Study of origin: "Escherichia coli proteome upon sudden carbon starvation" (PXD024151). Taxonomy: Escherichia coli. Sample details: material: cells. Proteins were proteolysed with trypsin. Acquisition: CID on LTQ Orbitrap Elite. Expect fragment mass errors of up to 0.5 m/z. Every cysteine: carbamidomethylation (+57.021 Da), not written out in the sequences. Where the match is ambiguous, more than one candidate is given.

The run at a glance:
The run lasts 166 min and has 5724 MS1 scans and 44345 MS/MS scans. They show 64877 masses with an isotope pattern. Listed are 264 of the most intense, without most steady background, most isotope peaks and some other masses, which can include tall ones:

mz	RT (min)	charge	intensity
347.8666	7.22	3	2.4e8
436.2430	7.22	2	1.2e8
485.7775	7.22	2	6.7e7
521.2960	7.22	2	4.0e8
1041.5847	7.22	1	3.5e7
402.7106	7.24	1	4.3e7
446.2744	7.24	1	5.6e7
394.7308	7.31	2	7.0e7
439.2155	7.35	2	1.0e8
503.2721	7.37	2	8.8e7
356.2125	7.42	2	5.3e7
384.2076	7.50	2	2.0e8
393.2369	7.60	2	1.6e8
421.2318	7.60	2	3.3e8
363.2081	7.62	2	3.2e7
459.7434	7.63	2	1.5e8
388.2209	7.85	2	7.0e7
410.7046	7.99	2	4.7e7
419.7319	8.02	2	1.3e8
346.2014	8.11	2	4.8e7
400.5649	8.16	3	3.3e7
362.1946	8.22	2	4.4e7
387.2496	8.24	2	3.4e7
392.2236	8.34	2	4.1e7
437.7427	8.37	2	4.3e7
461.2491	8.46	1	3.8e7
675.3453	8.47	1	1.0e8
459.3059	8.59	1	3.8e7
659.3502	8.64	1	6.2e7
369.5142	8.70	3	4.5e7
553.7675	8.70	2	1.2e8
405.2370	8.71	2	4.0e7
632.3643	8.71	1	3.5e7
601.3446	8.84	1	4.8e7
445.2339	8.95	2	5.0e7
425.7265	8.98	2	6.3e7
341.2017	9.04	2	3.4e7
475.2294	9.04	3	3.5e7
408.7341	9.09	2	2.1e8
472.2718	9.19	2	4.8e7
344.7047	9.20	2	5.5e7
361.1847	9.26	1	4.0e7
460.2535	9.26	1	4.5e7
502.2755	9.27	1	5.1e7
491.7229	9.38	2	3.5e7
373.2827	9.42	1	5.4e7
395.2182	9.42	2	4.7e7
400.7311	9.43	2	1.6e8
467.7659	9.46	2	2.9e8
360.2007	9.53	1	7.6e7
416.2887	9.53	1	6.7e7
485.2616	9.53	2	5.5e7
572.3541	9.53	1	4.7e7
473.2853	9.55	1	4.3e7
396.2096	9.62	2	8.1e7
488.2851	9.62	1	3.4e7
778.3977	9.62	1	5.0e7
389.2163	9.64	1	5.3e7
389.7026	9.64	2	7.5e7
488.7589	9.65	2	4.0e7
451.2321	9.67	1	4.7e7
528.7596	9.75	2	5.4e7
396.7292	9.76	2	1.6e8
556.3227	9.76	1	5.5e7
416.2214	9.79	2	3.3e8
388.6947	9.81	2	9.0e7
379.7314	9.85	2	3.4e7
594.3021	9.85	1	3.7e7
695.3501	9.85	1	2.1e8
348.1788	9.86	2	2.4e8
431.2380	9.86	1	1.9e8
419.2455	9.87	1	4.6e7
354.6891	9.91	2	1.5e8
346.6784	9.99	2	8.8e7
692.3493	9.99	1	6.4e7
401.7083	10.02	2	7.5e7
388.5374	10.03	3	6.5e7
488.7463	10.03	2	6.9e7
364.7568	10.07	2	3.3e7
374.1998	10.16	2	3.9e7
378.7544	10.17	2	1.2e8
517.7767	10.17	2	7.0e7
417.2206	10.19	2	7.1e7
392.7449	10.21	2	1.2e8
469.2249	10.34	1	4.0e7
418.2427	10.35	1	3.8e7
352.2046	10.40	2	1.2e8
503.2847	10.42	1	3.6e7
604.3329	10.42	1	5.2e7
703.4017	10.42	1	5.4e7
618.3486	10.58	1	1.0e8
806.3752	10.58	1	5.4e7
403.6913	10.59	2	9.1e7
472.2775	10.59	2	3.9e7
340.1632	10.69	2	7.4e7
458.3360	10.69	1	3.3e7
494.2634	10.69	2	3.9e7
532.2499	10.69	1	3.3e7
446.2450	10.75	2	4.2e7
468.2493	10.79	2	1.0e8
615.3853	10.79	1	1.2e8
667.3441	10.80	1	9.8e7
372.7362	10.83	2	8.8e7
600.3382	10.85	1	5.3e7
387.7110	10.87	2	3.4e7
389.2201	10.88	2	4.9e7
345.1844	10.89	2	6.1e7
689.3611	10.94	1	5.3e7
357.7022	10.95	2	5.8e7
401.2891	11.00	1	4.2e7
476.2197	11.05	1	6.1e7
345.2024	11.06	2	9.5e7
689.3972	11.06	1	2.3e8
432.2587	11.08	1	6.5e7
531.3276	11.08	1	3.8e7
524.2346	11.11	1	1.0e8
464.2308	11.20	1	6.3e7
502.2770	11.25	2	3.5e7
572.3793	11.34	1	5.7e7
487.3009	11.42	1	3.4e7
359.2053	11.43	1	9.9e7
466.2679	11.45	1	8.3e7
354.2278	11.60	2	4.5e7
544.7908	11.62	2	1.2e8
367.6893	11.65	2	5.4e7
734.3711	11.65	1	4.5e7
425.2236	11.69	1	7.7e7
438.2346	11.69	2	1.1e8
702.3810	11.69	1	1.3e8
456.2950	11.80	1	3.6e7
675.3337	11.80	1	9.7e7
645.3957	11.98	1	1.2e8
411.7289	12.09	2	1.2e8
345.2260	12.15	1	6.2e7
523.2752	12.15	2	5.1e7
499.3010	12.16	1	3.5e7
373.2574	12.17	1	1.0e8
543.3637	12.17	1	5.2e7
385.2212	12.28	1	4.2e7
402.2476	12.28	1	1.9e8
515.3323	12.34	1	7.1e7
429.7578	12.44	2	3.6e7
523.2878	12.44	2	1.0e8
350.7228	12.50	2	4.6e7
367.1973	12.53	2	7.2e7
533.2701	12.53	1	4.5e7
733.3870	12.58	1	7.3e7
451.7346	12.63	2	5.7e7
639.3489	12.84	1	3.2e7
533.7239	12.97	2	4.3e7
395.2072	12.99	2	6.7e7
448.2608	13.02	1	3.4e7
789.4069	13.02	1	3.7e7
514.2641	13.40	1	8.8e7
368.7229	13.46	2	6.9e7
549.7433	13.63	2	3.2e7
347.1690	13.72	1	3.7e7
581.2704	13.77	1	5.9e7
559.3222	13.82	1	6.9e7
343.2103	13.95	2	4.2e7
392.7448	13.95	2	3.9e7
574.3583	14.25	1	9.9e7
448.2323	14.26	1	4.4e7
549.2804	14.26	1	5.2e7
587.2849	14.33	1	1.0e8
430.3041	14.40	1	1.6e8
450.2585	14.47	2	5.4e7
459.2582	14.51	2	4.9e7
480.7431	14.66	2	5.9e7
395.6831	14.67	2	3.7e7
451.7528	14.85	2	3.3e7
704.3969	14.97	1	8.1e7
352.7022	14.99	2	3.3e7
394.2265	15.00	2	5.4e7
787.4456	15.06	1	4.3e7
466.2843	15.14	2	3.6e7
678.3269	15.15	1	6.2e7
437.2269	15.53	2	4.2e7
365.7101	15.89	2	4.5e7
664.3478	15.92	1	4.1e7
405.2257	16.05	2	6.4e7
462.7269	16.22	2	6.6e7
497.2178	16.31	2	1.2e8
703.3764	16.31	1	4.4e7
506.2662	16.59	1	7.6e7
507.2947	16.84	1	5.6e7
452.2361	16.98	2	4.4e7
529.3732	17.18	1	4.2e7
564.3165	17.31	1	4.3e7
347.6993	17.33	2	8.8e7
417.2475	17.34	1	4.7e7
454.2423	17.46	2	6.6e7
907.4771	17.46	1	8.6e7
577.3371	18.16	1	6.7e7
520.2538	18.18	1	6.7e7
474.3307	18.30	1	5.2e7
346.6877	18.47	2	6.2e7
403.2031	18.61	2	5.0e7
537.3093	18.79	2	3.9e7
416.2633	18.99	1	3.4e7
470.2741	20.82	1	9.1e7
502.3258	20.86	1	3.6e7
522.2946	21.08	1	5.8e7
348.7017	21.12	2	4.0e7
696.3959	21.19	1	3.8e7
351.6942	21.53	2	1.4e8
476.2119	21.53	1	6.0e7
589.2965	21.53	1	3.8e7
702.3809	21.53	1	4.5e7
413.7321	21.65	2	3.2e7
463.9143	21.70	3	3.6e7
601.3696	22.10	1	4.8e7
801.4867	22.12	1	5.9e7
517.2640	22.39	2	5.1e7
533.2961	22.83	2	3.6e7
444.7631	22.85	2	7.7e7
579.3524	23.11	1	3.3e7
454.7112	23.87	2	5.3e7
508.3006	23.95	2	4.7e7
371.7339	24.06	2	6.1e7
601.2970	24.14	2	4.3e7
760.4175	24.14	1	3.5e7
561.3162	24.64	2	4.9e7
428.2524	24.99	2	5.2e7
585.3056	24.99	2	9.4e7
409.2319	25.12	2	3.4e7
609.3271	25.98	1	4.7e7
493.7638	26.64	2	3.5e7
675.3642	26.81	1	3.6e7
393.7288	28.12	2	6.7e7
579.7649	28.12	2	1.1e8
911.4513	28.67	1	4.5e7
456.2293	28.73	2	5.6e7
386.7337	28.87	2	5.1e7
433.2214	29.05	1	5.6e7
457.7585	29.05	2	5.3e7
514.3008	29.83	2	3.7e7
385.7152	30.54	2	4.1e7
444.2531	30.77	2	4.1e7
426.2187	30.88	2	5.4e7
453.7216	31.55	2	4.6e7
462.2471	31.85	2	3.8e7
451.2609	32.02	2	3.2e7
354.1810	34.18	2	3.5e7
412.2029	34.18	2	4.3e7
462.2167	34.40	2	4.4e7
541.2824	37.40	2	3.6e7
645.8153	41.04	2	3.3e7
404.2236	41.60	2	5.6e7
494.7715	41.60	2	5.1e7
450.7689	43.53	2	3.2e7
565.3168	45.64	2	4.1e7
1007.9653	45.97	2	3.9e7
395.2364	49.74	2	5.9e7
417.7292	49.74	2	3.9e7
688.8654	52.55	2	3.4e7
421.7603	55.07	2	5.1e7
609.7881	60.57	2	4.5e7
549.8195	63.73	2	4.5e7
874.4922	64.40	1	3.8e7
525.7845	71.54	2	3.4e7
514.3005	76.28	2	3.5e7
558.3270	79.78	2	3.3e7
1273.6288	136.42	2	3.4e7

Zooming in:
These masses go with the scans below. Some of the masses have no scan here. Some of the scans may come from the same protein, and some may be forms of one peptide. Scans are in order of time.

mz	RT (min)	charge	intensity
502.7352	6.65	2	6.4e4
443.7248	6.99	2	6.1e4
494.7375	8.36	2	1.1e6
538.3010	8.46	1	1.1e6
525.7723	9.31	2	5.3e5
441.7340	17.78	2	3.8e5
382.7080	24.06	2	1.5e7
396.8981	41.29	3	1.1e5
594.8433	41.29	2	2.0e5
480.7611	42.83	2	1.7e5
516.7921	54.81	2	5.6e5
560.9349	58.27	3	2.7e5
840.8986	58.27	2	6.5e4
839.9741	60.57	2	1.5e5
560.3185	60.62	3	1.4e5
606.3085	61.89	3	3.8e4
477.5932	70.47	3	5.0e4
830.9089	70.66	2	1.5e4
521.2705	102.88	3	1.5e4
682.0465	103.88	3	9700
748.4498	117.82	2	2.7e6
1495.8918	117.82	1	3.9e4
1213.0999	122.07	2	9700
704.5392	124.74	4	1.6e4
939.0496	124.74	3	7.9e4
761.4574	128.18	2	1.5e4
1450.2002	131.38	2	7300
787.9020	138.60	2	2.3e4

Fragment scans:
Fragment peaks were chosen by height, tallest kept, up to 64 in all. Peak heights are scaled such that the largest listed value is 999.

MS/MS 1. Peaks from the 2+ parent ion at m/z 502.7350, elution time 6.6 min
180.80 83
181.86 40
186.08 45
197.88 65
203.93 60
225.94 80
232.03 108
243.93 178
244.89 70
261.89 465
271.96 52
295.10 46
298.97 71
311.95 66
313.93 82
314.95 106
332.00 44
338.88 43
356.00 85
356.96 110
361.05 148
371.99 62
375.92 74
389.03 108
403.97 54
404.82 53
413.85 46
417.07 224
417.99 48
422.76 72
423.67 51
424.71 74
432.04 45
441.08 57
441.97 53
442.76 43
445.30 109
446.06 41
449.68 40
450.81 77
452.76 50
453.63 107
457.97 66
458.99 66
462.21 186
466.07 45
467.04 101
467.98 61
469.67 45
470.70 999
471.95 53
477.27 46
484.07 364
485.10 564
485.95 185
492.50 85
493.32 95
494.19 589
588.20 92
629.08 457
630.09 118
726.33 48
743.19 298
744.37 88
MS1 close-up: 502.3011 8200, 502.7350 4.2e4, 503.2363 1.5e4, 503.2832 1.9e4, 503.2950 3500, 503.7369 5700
Peak labels:
232.03	y2 +GR
417.07	y4 +GK
629.08	y6 +PD
314.95	y6^2
743.19	y7 +N
261.89	b2 +NM[+15.9949]
375.92	b3 +N
243.93	b2-H2O
417.99	y4 iso1
630.09	y6 iso1
744.37	y7 iso1
Best candidate: NM[+15.9949]NPDGKGR
Confidence in the match: 0.99
Could also be: none
Source protein: Large ribosomal subunit assembly factor BipA (bipA, P0A3B3)

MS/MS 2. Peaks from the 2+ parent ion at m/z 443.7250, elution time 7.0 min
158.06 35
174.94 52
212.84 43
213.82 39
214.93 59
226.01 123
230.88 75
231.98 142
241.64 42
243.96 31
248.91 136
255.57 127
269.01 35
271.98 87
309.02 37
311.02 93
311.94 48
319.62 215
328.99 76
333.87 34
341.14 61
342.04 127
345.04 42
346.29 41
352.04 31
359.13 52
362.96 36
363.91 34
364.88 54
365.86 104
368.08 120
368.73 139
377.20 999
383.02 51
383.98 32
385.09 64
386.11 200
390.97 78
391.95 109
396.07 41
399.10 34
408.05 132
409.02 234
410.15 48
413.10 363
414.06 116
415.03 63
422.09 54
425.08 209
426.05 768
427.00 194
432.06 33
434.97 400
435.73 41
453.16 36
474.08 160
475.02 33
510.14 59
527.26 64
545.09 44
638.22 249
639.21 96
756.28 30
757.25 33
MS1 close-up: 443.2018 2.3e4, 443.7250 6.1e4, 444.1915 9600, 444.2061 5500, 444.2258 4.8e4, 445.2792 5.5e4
Peak labels:
248.91	y2 +DD
474.08	y4 +PK
545.09	y5 +A
408.05	y7^2 +NR
342.04	b3 +ANR
413.10	b4 +A
510.14	b5 +P
255.57	b5^2
638.22	b6 +K
319.62	b6^2
359.13	y3-H2O
396.07	b4-NH3
158.06	a2
385.09	a4
377.20	b7^2 or y3
434.97	parent-H2O^2
414.06	b4 iso1
475.02	y4 iso1
639.21	b6 iso1
Best candidate: ANRAPKDD
Confidence in the match: 0.99
Could also be: none
Source protein: Large ribosomal subunit assembly factor BipA (bipA, P0A3B3)

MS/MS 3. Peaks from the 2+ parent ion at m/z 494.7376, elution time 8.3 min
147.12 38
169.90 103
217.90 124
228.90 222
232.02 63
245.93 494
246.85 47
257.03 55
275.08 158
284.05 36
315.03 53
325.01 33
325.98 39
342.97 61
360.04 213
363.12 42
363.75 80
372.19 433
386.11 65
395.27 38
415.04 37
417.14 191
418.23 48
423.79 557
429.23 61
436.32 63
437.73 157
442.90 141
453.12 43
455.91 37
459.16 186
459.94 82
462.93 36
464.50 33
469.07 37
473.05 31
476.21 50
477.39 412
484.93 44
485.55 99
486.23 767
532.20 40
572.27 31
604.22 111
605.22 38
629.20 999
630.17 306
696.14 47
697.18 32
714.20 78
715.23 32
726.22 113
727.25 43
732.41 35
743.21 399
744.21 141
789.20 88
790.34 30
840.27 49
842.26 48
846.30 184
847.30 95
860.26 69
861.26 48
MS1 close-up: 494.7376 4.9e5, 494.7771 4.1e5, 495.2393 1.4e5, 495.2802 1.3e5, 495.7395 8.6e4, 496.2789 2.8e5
Compared with scan 1, this peptide measures about 15.99 Da lighter. Shared peaks include that scan's y2, y4, y6 and y7. Shifted by that mass: that scan's b2 to 245.93.
Peak labels:
232.02	y2 +GR
417.14	y4 +GK
532.20	y5 +D
629.20	y6 +P
743.21	y7 +N
372.19	y7^2
437.73	y8^2 +M
245.93	b2 +NM
726.22	y7-NH3
228.90	b2-NH3
342.97	b3-NH3
217.90	a2
360.04	b3 or y3
485.55	parent-H2O^2
418.23	y4 iso1
630.17	y6 iso1
727.25	y7-NH3 iso1
744.21	y7 iso1
Best candidate: NMNPDGKGR
Confidence in the match: 0.99
Could also be: none
Source protein: Large ribosomal subunit assembly factor BipA (bipA, P0A3B3)

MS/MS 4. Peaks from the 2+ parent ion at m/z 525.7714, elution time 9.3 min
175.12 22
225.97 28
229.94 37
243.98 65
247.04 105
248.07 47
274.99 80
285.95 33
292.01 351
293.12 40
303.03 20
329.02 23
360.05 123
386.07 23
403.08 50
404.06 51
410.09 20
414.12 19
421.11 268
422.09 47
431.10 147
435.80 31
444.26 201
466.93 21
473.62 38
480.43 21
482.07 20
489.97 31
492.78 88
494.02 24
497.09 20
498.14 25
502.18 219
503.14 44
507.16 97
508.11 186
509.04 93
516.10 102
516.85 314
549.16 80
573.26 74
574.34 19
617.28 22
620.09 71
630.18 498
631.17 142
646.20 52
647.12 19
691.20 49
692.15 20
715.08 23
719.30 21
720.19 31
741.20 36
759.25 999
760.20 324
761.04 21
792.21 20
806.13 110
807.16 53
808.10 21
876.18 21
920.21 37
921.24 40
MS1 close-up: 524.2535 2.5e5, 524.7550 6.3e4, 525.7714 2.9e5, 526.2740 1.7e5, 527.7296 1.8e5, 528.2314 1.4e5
Peak labels:
175.12	y1 +R
303.03	y3 +GA
360.05	y4 +G
431.10	y5 +A
502.18	y6 +A
573.26	y7 +A
630.18	y8 +G
759.25	y9 +E
444.26	y10^2 +K
292.01	b2 +YK
421.11	b3 +E
549.16	b5 +GA
620.09	b6 +A
691.20	b7 +A
414.12	y5-NH3
741.20	y9-H2O
274.99	b2-NH3
403.08	b3-H2O
404.06	b3-NH3
516.85	parent-H2O^2
422.09	b3 iso1
503.14	y6 iso1
574.34	y7 iso1
631.17	y8 iso1
692.15	b7 iso1
760.20	y9 iso1
Best candidate: YKEGAAAGGAR
Confidence in the match: 0.99
Could also be: none
Source protein: GTP pyrophosphokinase (relA, P0AG22)

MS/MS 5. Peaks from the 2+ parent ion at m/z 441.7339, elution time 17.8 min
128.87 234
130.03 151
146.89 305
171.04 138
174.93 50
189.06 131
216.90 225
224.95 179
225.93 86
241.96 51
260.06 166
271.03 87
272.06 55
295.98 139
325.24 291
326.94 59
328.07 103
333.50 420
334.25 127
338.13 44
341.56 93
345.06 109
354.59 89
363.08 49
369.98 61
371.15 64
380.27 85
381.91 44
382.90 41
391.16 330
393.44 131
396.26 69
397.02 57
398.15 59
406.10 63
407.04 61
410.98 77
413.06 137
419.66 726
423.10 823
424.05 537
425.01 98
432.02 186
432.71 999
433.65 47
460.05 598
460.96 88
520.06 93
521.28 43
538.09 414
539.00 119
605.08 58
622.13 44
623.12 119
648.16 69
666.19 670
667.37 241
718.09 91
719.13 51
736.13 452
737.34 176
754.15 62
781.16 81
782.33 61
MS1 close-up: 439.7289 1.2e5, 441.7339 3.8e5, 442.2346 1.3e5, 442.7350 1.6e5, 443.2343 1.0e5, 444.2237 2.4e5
Peak labels:
146.89	y1 +K
260.06	y2 +L
423.10	y3 +Y
538.09	y4 +D
666.19	y5 +K
333.50	y5^2
781.16	y6 +D
391.16	y6^2
216.90	b2 +TD
345.06	b3 +K
460.05	b4 +D
623.12	b5 +Y
736.13	b6 +L
128.87	y1-H2O
241.96	y2-H2O
406.10	y3-NH3
648.16	y5-H2O
326.94	b3-H2O
328.07	b3-NH3
605.08	b5-H2O
718.09	b6-H2O
189.06	a2
432.71	parent-H2O^2
460.96	b4 iso1
539.00	y4 iso1
667.37	y5 iso1
Best candidate: TDKDYLK
Confidence in the match: 0.99
Could also be: none
Source protein: Translocation and assembly module subunit TamA (tamA, P0ADE5)

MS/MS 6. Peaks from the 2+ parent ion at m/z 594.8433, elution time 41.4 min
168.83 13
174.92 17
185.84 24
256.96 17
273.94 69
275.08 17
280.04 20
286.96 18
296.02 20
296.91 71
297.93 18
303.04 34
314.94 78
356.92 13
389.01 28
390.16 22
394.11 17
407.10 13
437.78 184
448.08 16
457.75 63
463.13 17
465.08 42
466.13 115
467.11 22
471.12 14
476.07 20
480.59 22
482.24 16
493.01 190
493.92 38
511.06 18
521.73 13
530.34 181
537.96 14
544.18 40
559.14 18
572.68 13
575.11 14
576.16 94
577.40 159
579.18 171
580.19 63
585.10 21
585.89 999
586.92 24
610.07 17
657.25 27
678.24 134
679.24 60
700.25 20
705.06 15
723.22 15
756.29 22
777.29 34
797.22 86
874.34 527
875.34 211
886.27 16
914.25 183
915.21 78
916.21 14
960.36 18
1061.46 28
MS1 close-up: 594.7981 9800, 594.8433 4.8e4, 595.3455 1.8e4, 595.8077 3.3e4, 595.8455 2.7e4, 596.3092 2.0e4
Peak labels:
303.04	y2 +KR
466.13	y3 +Y
579.18	y4 +L
678.24	y5 +V
777.29	y6 +V
389.01	y6^2
874.34	y7 +P
437.78	y7^2
530.34	y9^2 +GQ
314.94	b3 +EGQ
296.91	b3-H2O
493.01	b5-H2O
585.89	parent-H2O^2
467.11	y3 iso1
493.92	b5-H2O iso1
580.19	y4 iso1
679.24	y5 iso1
875.34	y7 iso1
Best candidate: EGQPVVLYKR
Confidence in the match: 0.99
Could also be: none
Source protein: Protein translocase subunit SecD (secD, P0AG91)

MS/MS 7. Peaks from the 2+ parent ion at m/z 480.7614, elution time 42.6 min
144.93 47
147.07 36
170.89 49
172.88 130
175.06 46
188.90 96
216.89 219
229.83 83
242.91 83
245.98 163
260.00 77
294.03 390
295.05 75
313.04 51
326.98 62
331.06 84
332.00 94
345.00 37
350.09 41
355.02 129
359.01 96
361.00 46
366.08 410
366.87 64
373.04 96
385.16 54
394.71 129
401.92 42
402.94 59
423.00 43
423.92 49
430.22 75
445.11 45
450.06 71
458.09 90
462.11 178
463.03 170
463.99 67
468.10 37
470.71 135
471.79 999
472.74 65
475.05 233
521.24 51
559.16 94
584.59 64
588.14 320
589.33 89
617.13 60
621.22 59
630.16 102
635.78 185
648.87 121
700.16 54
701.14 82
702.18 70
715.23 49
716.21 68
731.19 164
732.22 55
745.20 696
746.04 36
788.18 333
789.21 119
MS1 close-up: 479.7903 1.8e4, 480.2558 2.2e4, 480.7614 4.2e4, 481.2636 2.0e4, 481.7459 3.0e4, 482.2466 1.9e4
Peak labels:
175.06	y1 +R
245.98	y2 +A
361.00	y3 +D
475.05	y4 +N
588.14	y5 +I
701.14	y6 +L
788.18	y7 +S
394.71	y7^2
430.22	y8^2 +A
172.88	b2 +TA
260.00	b3 +S
373.04	b4 +L
715.23	b7 +IND
458.09	y4-NH3
355.02	b4-H2O
468.10	b5-H2O
144.93	a2
471.79	parent-H2O^2
589.33	y5 iso1
789.21	y7 iso1
Best candidate: TASLINDAR
Confidence in the match: 0.99
Could also be: none
Source protein: 2',3'-cyclic-nucleotide 2'-phosphodiesterase/3'-nucleotidase (cpdB, P08331)

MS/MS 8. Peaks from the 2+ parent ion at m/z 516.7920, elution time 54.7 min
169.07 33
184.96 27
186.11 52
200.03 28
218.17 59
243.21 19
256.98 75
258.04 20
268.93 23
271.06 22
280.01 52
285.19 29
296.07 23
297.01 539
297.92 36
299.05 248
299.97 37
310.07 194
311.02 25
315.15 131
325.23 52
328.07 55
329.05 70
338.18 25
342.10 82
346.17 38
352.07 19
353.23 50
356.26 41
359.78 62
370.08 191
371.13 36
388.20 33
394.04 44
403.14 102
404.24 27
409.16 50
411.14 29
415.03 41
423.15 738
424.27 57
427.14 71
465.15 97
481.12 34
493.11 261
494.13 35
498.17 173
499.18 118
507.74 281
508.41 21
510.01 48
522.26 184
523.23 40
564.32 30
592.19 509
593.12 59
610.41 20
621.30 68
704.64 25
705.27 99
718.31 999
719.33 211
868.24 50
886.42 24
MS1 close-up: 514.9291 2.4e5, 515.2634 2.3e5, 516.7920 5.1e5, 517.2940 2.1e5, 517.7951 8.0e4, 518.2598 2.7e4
Against scan 6, this peptide measures about 156.10 Da lighter. Recurring here: scan 6's b3. Shifted by that mass: that scan's y3 to 310.07 (y2 here), y4 to 423.15 (y3 here), y5 to 522.26 (y4 here), y6 to 621.30 (y5 here), y7 to 718.31 (y6 here).
Peak labels:
310.07	y2 +YK
423.15	y3 +L
522.26	y4 +V
621.30	y5 +V
718.31	y6 +P
315.15	b3 +EGQ
169.07	b2-H2O
297.01	b3-H2O
394.04	b4-H2O
493.11	b5-H2O
592.19	b6-H2O
705.27	b7-H2O
507.74	parent-H2O^2
424.27	y3 iso1
523.23	y4 iso1
719.33	y6 iso1
Best candidate: EGQPVVLYK
Confidence in the match: 0.99
Could also be: none
Source protein: Protein translocase subunit SecD (secD, P0AG91)

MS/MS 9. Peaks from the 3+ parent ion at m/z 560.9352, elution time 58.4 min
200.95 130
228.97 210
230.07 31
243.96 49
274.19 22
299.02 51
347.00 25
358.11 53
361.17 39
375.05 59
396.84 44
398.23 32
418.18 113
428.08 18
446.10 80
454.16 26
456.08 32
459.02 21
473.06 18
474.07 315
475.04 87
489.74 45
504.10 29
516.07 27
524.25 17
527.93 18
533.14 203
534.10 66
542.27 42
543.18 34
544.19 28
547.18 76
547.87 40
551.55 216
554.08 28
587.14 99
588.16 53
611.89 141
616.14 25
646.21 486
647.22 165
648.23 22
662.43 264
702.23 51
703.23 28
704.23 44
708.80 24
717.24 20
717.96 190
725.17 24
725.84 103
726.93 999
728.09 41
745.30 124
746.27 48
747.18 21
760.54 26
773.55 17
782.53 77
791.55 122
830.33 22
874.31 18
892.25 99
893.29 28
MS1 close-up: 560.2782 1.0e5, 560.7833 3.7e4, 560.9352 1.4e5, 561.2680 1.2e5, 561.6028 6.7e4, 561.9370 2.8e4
Peak labels:
418.18	y4
396.84	y7^2 +AFR
454.16	y8^2 +D
489.74	y9^2 +A
547.18	y10^2 +D
611.89	y11^2 +E
662.43	y12^2 +T
726.93	y13^2 +E
791.55	y14^2 +E
228.97	b2 +VE
358.11	b3 +E
459.02	b4 +T
717.96	y13-H2O^2
200.95	a2
745.30	b14-NH3^2 or b14-H2O^2
Best candidate: VEETEDADAFRVSGR
Confidence in the match: 0.99
Could also be: none
Source protein: Large ribosomal subunit assembly factor BipA (bipA, P0A3B3)

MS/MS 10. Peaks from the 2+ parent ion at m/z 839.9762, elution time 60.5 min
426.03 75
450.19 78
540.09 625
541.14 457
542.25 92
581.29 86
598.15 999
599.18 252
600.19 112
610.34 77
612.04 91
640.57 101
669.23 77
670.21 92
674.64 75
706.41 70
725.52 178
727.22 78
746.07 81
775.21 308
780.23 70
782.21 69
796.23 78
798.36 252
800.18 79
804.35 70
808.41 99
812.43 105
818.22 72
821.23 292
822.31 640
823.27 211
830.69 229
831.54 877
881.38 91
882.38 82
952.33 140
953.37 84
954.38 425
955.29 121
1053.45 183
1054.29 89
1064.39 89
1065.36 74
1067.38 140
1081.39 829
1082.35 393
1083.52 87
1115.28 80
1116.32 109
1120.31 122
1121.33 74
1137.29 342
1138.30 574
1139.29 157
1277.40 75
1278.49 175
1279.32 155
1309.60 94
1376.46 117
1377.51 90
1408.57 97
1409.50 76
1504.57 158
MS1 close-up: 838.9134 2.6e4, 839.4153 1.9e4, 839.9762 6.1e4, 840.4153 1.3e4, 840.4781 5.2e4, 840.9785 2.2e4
Peak labels:
598.15	y5
727.22	y6 +E
798.36	y7 +A
954.38	y9 +GV
1067.38	y10 +L
1309.60	y12 +NQ
1408.57	y13 +V
612.04	b5
782.21	b7 +LG
881.38	b8 +V
952.33	b9 +A
1081.39	b10 +E
1277.40	b12 +PV
1376.46	b13 +V
1504.57	b14 +Q
780.23	y7-H2O
1064.39	b10-NH3
1053.45	a10
830.69	parent-H2O^2
599.18	y5 iso1
953.37	b9 iso1
955.29	y9 iso1
1065.36	b10-NH3 iso1
1082.35	b10 iso1
1377.51	b13 iso1
1409.50	y13 iso1
Best candidate: NRVNQLGVAEPVVQR
Confidence in the match: 0.99
Could also be: none
Source protein: Protein translocase subunit SecD (secD, P0AG91)

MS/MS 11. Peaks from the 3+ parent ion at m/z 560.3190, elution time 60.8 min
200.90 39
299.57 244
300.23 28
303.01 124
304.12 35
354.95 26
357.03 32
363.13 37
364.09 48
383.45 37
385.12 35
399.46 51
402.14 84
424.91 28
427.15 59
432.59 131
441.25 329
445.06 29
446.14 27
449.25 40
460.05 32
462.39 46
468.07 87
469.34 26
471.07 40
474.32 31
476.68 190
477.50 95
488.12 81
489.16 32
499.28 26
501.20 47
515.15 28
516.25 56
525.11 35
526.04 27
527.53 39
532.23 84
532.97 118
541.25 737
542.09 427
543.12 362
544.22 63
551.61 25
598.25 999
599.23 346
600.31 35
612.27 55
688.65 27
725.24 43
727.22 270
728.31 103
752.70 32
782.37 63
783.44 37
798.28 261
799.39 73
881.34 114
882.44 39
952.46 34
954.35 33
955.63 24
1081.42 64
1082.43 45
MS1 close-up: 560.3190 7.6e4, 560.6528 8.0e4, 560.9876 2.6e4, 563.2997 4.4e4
The same neutral mass as scan 10, in a different charge state and at about the same time. The peaks in common include that scan's b7, b8, b9, b10, y5, y6, y7 and y9.
Peak labels:
303.01	y2 +QR
402.14	y3 +V
501.20	y4 +V
598.25	y5 +P
299.57	y5^2
727.22	y6 +E
364.09	y6^2
798.28	y7 +A
449.25	y8^2 +V
954.35	y9 +G
612.27	b5
725.24	b6 +L
782.37	b7 +G
881.34	b8 +V
441.25	b8^2
952.46	b9 +A
476.68	b9^2
1081.42	b10 +E
541.25	b10^2
385.12	y3-NH3
532.23	b10-H2O^2
432.59	b8-NH3^2 or b8-H2O^2
468.07	b9-H2O^2 or b9-NH3^2
599.23	y5 iso1
728.31	y6 iso1
783.44	b7 iso1
799.39	y7 iso1
882.44	b8 iso1
1082.43	b10 iso1
Best candidate: NRVNQLGVAEPVVQR
Confidence in the match: 0.99
Could also be: none
Source protein: Protein translocase subunit SecD (secD, P0AG91)

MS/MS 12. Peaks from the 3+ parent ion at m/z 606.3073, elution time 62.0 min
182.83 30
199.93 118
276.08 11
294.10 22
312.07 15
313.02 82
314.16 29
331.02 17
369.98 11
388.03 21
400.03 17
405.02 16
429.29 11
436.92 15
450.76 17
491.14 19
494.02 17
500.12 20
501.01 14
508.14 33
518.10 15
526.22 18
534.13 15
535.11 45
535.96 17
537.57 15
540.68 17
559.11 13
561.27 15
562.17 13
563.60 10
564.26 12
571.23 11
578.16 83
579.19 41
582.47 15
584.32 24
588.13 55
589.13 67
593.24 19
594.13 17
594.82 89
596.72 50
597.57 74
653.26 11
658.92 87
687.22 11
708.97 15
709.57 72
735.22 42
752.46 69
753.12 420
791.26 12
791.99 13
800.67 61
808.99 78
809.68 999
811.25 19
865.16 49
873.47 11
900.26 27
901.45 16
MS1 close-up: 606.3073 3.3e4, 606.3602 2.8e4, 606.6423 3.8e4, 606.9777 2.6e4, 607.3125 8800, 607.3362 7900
Peak labels:
658.92	y11^2
709.57	y12^2 +T
753.12	y13^2 +S
809.68	y14^2 +L
199.93	b2 +AQ
313.02	b3 +L
578.16	b11-H2O^2
Best candidate: AQLSTIESDEVTPDRR
Confidence in the match: 0.99
Could also be: none
Source protein: Translocation and assembly module subunit TamA (tamA, P0ADE5)

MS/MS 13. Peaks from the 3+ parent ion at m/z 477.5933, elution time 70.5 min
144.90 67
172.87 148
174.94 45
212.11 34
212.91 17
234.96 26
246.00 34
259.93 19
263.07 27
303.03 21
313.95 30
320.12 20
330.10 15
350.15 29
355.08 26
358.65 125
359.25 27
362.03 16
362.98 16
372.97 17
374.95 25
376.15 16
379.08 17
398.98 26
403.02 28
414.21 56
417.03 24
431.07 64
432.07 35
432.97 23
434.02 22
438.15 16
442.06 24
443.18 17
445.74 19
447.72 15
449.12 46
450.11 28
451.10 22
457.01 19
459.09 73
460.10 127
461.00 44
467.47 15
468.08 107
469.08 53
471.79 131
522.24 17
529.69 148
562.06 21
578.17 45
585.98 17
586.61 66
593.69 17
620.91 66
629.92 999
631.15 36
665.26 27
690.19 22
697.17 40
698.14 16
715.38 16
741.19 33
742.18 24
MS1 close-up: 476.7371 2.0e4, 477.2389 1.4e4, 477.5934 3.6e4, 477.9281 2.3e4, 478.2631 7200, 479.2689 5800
Peak labels:
529.69	y9^2
629.92	y11^2 +SL
172.87	b2 +TA
358.65	y6^2 or b7^2
Best candidate: TASLINDARNEVK
Confidence in the match: 0.99
Could also be: none
Source protein: 2',3'-cyclic-nucleotide 2'-phosphodiesterase/3'-nucleotidase (cpdB, P08331)

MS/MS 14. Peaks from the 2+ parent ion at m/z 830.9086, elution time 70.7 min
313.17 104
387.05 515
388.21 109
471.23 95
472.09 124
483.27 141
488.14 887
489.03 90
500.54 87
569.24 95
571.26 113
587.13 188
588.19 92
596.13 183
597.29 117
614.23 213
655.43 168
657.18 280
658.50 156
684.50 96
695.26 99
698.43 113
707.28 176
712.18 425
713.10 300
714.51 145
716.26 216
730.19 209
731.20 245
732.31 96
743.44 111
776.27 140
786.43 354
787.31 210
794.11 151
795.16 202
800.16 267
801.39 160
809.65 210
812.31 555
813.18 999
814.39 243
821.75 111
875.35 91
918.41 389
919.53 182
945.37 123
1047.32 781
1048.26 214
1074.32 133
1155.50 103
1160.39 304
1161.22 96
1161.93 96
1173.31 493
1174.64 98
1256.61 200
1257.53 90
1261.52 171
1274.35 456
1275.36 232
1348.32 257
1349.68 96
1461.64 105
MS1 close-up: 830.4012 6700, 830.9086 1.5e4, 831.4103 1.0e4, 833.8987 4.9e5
Peak labels:
387.05	y3 +PDR
488.14	y4 +T
587.13	y5 +V
716.26	y6 +E
918.41	y8 +SD
1047.32	y9 +E
1160.39	y10 +I
1261.52	y11 +T
1461.64	y13 +LS
731.20	y13^2
313.17	b3 +AQL
614.23	b6 +STI
945.37	b9 +ESD
1074.32	b10 +E
1173.31	b11 +V
1274.35	b12 +T
786.43	y14-H2O^2
596.13	b6-H2O
812.31	b8-H2O
1155.50	b11-H2O
821.75	parent-H2O^2
388.21	y3 iso1
489.03	y4 iso1
588.19	y5 iso1
919.53	y8 iso1
1048.26	y9 iso1
1161.22	y10 iso1
1275.36	b12 iso1
Best candidate: AQLSTIESDEVTPDR
Confidence in the match: 0.99
Could also be: none
Source protein: Translocation and assembly module subunit TamA (tamA, P0ADE5)

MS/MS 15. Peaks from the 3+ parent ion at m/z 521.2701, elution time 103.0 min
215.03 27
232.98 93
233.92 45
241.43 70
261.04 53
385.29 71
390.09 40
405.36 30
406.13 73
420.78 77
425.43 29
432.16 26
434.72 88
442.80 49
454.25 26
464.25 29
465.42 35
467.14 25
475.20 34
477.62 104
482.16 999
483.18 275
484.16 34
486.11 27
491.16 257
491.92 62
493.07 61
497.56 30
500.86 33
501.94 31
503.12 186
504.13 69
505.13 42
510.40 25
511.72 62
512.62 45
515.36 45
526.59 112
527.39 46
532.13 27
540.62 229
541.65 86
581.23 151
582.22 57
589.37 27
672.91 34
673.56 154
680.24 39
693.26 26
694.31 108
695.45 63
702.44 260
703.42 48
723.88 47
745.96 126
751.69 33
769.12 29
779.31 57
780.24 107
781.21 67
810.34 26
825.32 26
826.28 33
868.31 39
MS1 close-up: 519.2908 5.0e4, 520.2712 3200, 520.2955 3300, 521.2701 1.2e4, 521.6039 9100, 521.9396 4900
Peak labels: nothing assigned
Best candidate: no confident match

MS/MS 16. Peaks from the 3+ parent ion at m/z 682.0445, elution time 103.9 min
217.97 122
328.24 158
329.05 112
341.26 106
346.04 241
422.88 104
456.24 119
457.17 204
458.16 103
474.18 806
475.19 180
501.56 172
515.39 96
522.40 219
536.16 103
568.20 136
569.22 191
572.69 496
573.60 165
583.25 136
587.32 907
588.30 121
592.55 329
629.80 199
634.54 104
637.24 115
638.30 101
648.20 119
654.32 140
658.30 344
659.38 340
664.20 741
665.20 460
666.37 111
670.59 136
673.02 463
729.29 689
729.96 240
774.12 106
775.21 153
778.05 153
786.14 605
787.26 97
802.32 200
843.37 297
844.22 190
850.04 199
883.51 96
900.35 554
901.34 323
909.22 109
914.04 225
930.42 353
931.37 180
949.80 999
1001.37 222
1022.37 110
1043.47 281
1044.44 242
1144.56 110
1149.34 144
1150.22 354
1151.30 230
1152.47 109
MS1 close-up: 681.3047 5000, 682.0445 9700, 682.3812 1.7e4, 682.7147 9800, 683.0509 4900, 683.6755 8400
Peak labels:
217.97	y2 +AK
346.04	y3 +Q
474.18	y4 +Q
587.32	y5 +L
658.30	y6 +A
843.37	y8 +GQ
900.35	y9 +G
1001.37	y10 +T
802.32	b7
930.42	b9 +GA
1043.47	b10 +L
522.40	b10^2
1144.56	b11 +T
572.69	b11^2
629.80	b13^2 +GG
729.29	b15^2 +QA
786.14	b16^2 +L
850.04	b17^2 +Q
914.04	b18^2 +Q
949.80	b19^2 +A
457.17	y4-NH3
569.22	y5-H2O
475.19	y4 iso1
588.30	y5 iso1
844.22	y8 iso1
901.34	y9 iso1
931.37	b9 iso1
Best candidate: [+26.0157]-KGYINSLGALTGGQALQQAK
Confidence in the match: 0.75
Could also be: something unlisted (prob. 0.25)
Source protein: Isocitrate lyase (aceA, P0A9G6), if the peptide is right

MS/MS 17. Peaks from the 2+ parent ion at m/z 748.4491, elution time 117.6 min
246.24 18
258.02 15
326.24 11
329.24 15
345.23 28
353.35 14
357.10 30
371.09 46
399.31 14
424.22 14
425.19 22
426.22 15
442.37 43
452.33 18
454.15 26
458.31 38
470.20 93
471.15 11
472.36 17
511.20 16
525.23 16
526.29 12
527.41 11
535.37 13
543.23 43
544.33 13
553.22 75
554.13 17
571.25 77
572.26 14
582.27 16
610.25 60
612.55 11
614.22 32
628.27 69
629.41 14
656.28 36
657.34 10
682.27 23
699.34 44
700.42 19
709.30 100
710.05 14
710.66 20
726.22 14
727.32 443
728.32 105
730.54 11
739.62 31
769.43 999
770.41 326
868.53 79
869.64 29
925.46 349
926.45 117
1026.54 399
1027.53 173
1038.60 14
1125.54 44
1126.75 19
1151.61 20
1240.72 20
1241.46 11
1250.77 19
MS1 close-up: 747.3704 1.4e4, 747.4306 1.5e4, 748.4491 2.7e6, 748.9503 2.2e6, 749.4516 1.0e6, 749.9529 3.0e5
Peak labels:
345.23	y3 +VAR
458.31	y4 +L
769.43	y7 +PTL
868.53	y8 +V
1026.54	y10 +TG
1125.54	y11 +V
656.28	y13^2 +AD
371.09	b4
470.20	b5 +V
628.27	b7 +TG
727.32	b8 +V
1151.61	b12
553.22	b6-H2O
610.25	b7-H2O
709.30	b8-H2O
543.23	a6
699.34	a8
925.46	y9 or b10
739.62	parent-H2O^2
471.15	b5 iso1
554.13	b6-H2O iso1
629.41	b7 iso1
728.32	b8 iso1
770.41	y7 iso1
869.64	y8 iso1
1027.53	y10 iso1
Best candidate: LAADVTGVPTLLVAR
Confidence in the match: 0.99
Could also be: none
Source protein: Isocitrate lyase (aceA, P0A9G6)

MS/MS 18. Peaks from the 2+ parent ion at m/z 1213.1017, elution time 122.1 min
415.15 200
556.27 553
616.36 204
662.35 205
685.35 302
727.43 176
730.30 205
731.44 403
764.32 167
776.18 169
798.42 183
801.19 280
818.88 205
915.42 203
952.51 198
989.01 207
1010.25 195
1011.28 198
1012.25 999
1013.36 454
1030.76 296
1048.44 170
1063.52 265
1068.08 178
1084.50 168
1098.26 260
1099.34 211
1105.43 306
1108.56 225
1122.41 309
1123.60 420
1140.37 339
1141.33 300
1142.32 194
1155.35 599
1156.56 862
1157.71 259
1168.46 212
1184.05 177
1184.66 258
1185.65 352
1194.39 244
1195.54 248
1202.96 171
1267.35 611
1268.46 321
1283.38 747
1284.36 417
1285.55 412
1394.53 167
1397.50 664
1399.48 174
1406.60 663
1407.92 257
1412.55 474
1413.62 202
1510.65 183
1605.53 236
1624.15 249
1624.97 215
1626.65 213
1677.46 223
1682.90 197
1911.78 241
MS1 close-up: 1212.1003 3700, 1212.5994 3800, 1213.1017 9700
Peak labels:
730.30	y6
801.19	y7 +A
1011.28	y9 +PL
1098.26	y10 +S
1155.35	y11 +G
1283.38	y12 +Q
1140.37	b11
1412.55	b14 +QGS
1010.25	b10-NH3
1122.41	b11-H2O
1394.53	b14-H2O
1202.96	parent-H2O^2
1099.34	y10 iso1
1141.33	b11 iso1
1284.36	y12 iso1
1413.62	b14 iso1
Best candidate: NSVLVDNGDLIQGSPLADYM[+15.9949]SAK at M+2
Confidence in the match: 0.85
Could also be: something unlisted (prob. 0.15)
Source protein: 2',3'-cyclic-nucleotide 2'-phosphodiesterase/3'-nucleotidase (cpdB, P08331)

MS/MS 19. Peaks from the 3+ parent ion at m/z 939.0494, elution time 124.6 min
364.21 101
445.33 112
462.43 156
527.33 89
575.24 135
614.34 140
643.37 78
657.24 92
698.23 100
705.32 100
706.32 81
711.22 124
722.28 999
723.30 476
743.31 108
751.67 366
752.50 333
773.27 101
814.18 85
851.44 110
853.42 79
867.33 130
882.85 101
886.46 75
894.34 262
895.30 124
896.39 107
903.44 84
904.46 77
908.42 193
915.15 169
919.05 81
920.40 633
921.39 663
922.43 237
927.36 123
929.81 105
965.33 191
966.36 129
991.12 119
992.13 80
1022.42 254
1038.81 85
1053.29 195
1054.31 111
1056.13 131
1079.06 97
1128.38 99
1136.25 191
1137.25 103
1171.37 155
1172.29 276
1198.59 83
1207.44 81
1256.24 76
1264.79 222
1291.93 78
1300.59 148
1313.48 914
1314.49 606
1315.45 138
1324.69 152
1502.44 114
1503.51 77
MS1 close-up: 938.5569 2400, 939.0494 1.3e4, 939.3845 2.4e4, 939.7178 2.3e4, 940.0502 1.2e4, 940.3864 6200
Peak labels:
575.24	y5
722.28	y6 +F
851.44	y7 +E
1053.29	y9 +DS
527.33	y9^2
1313.48	y11 +PY
657.24	y11^2
915.15	y15^2
965.33	y16^2 +T
1136.25	y19^2 +DLI
1171.37	y20^2 +A
1207.44	y21^2 +A
1264.79	y22^2 +D
773.27	b8
886.46	b9 +I
614.34	b12^2 +TSD[+37.9469]
1502.44	b14 +CD
751.67	b14^2
920.40	y8-H2O
1291.93	y23-NH3^2
723.30	y6 iso1
1054.31	y9 iso1
1314.49	y11 iso1
1503.51	b14 iso1
Best candidate: TDADAADLITSDCDPYDSEFITGER + a calcium ion in place of two protons (+37.947 Da) (site open)
Confidence in the match: 0.90
Could also be: none
Source protein: Isocitrate lyase (aceA, P0A9G6)

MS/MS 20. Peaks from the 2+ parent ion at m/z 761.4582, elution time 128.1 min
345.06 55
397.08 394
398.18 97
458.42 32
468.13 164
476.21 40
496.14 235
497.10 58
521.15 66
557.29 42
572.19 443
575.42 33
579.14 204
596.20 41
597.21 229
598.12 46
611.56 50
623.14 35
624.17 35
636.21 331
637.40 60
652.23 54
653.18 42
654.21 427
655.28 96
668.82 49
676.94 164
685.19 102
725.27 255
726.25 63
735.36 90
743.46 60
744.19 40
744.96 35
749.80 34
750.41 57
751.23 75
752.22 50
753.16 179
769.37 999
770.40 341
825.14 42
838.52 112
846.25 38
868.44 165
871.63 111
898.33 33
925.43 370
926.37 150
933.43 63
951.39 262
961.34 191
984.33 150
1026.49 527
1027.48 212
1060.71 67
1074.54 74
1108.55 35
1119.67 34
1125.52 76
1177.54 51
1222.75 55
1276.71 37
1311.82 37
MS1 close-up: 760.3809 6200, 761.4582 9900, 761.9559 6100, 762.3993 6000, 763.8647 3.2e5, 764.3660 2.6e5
Against scan 17, this peptide measures about 26.02 Da heavier. Shared peaks include scan 17's y3, y7, y8, y10 and y11. Shifted by that mass: scan 17's b4 to 397.08, b5 to 496.14, b7 to 654.21, b12 to 1177.54.
Peak labels:
345.06	y3 +VAR
769.37	y7
868.44	y8 +V
925.43	y9 +G
1026.49	y10 +T
1125.52	y11 +V
397.08	b4
496.14	b5 +V
597.21	b6 +T
654.21	b7 +G
951.39	b10 +VPT
1177.54	b12 +LL
1276.71	b13 +V
1108.55	y11-NH3
579.14	b6-H2O
636.21	b7-H2O
735.36	b8-H2O
933.43	b10-H2O
468.13	a5
725.27	a8
398.18	b4 iso1
497.10	b5 iso1
598.12	b6 iso1
637.40	b7-H2O iso1
770.40	y7 iso1
926.37	y9 iso1
1027.48	y10 iso1
Best candidate: [+26.0157]-LAADVTGVPTLLVAR
Confidence in the match: 0.90
Could also be: none
Source protein: Isocitrate lyase (aceA, P0A9G6)

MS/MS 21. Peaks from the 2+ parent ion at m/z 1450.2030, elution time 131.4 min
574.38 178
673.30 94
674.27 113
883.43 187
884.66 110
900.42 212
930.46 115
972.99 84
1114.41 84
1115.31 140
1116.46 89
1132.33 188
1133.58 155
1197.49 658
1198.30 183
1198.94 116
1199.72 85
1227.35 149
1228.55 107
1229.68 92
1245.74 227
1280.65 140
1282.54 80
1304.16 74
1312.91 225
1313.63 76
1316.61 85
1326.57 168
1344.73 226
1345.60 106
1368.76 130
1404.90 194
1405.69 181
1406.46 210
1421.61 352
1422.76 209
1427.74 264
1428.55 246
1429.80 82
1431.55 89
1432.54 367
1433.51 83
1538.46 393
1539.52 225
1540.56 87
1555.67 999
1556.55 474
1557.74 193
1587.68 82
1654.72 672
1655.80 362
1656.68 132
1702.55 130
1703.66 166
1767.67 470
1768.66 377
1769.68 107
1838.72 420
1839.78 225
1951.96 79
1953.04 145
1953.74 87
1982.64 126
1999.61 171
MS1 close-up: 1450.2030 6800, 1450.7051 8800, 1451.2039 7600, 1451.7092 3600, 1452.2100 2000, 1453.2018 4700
Peak labels:
574.38	y5
673.30	y6 +V
900.42	y8 +QV
1197.49	y11 +PTV
1427.74	y13 +DD
1555.67	y14 +Q
1654.72	y15 +V
1767.67	y16 +L
1838.72	y17 +A
1951.96	y18 +L
1313.63	y23^2
1132.33	b10
1344.73	b12 +LV
1587.68	b14 +QD
1702.55	b15 +D
1999.61	b18 +PTV
883.43	y8-NH3
1114.41	b10-H2O
1115.31	b10-NH3
1227.35	b11-H2O
1326.57	b12-H2O
1982.64	b18-NH3
1316.61	a12
1116.46	b10-NH3 iso1
1198.30	y11 iso1
1345.60	b12 iso1
1428.55	y13 iso1
1556.55	y14 iso1
1655.80	y15 iso1
1703.66	b15 iso1
1768.66	y16 iso1
1839.78	y17 iso1
Best candidate: SADNM[+15.9949]YSYLALVQDDPTVQVVNNAQK
Confidence in the match: 0.99
Could also be: none
Source protein: 2',3'-cyclic-nucleotide 2'-phosphodiesterase/3'-nucleotidase (cpdB, P08331)

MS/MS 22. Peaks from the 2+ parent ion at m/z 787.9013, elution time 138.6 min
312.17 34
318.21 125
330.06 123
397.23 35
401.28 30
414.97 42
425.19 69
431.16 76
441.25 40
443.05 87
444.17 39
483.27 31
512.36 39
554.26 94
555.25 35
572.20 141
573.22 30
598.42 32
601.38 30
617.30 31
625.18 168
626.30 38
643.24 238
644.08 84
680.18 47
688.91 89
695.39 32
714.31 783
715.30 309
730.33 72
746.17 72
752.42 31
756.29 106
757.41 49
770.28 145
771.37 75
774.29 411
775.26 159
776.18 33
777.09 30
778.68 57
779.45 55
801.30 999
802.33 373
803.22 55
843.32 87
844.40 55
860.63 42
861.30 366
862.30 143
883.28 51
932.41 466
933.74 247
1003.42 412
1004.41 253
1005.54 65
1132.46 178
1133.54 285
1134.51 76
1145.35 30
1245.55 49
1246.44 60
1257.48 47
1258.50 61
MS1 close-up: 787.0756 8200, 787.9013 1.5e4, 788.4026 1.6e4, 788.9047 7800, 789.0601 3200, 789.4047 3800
Peak labels:
318.21	y4
431.16	y5 +L
617.30	y6 +W
714.31	y7 +P
801.30	y8 +S
401.28	y8^2
932.41	y9 +M
1003.42	y10 +A
1132.46	y11 +E
1245.55	y12 +L
330.06	b3 +SEL
443.05	b4 +L
572.20	b5 +E
643.24	b6 +A
774.29	b7 +M
861.30	b8 +S
1257.48	b11 +PWL
312.17	b3-H2O
425.19	b4-H2O
554.26	b5-H2O
625.18	b6-H2O
756.29	b7-H2O
843.32	b8-H2O
555.25	b5-H2O iso1
573.22	b5 iso1
626.30	b6-H2O iso1
644.08	b6 iso1
715.30	y7 iso1
757.41	b7-H2O iso1
775.26	b7 iso1
802.33	y8 iso1
844.40	b8-H2O iso1
862.30	b8 iso1
1004.41	y10 iso1
Best candidate: SELLEAMSPWLGGGK
Confidence in the match: 0.99
Could also be: none
Source protein: Cysteine desulfurase CsdA (csdA, Q46925)

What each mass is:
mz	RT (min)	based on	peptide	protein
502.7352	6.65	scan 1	NM[+15.9949]NPDGKGR	bipA
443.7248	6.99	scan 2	ANRAPKDD	bipA
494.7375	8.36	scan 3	NMNPDGKGR	bipA
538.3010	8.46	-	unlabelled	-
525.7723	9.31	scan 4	YKEGAAAGGAR	relA
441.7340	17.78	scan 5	TDKDYLK	tamA
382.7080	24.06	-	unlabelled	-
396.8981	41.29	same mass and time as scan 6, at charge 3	EGQPVVLYKR	secD
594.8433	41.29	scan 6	EGQPVVLYKR	secD
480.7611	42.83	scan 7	TASLINDAR	cpdB
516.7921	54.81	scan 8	EGQPVVLYK	secD
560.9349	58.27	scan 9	VEETEDADAFRVSGR	bipA
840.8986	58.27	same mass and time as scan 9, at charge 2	VEETEDADAFRVSGR	bipA
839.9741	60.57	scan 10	NRVNQLGVAEPVVQR	secD
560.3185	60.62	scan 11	NRVNQLGVAEPVVQR	secD
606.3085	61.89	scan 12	AQLSTIESDEVTPDRR	tamA
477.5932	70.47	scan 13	TASLINDARNEVK	cpdB
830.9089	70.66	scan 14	AQLSTIESDEVTPDR	tamA
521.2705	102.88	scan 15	unlabelled	-
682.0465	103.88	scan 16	[+26.0157]-KGYINSLGALTGGQALQQAK (uncertain)	aceA, if the peptide is right
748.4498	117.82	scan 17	LAADVTGVPTLLVAR	aceA
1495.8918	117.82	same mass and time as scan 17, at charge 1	LAADVTGVPTLLVAR	aceA
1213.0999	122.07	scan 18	NSVLVDNGDLIQGSPLADYM[+15.9949]SAK at M+2	cpdB
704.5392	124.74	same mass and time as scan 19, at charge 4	TDADAADLITSDCDPYDSEFITGER, carrying a calcium ion in place of two protons (+37.947 Da) at an undetermined site	aceA
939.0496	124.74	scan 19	TDADAADLITSDCDPYDSEFITGER with a calcium ion in place of two protons (+37.947 Da); the site is not settled	aceA
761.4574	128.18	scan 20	[+26.0157]-LAADVTGVPTLLVAR	aceA
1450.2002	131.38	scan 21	SADNM[+15.9949]YSYLALVQDDPTVQVVNNAQK	cpdB
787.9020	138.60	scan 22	SELLEAMSPWLGGGK	csdA

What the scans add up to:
- Scans 1, 2, 3 and 9: 3 peptides of Large ribosomal subunit assembly factor BipA (bipA, P0A3B3). These scans cover residues 347-361, 428-436 and 600-607 of its 607 residues.
- Scans 5, 12 and 14: 3 peptides of Translocation and assembly module subunit TamA (tamA, P0ADE5). These scans cover residues 41-56 and 119-125 of its 577 residues.
- Scans 6, 8, 10 and 11: 3 peptides of Protein translocase subunit SecD (secD, P0AG91). These scans cover residues 236-250 and 309-318 of its 615 residues.
- Scans 7, 13, 18 and 21: 4 peptides of 2',3'-cyclic-nucleotide 2'-phosphodiesterase/3'-nucleotidase (cpdB, P08331). These scans cover residues 55-90 and 359-384 of its 647 residues.
- Scans 17, 19 and 20: 2 peptides of Isocitrate lyase (aceA, P0A9G6). These scans cover residues 218-257 of its 434 residues. Scan 16 may belong here too.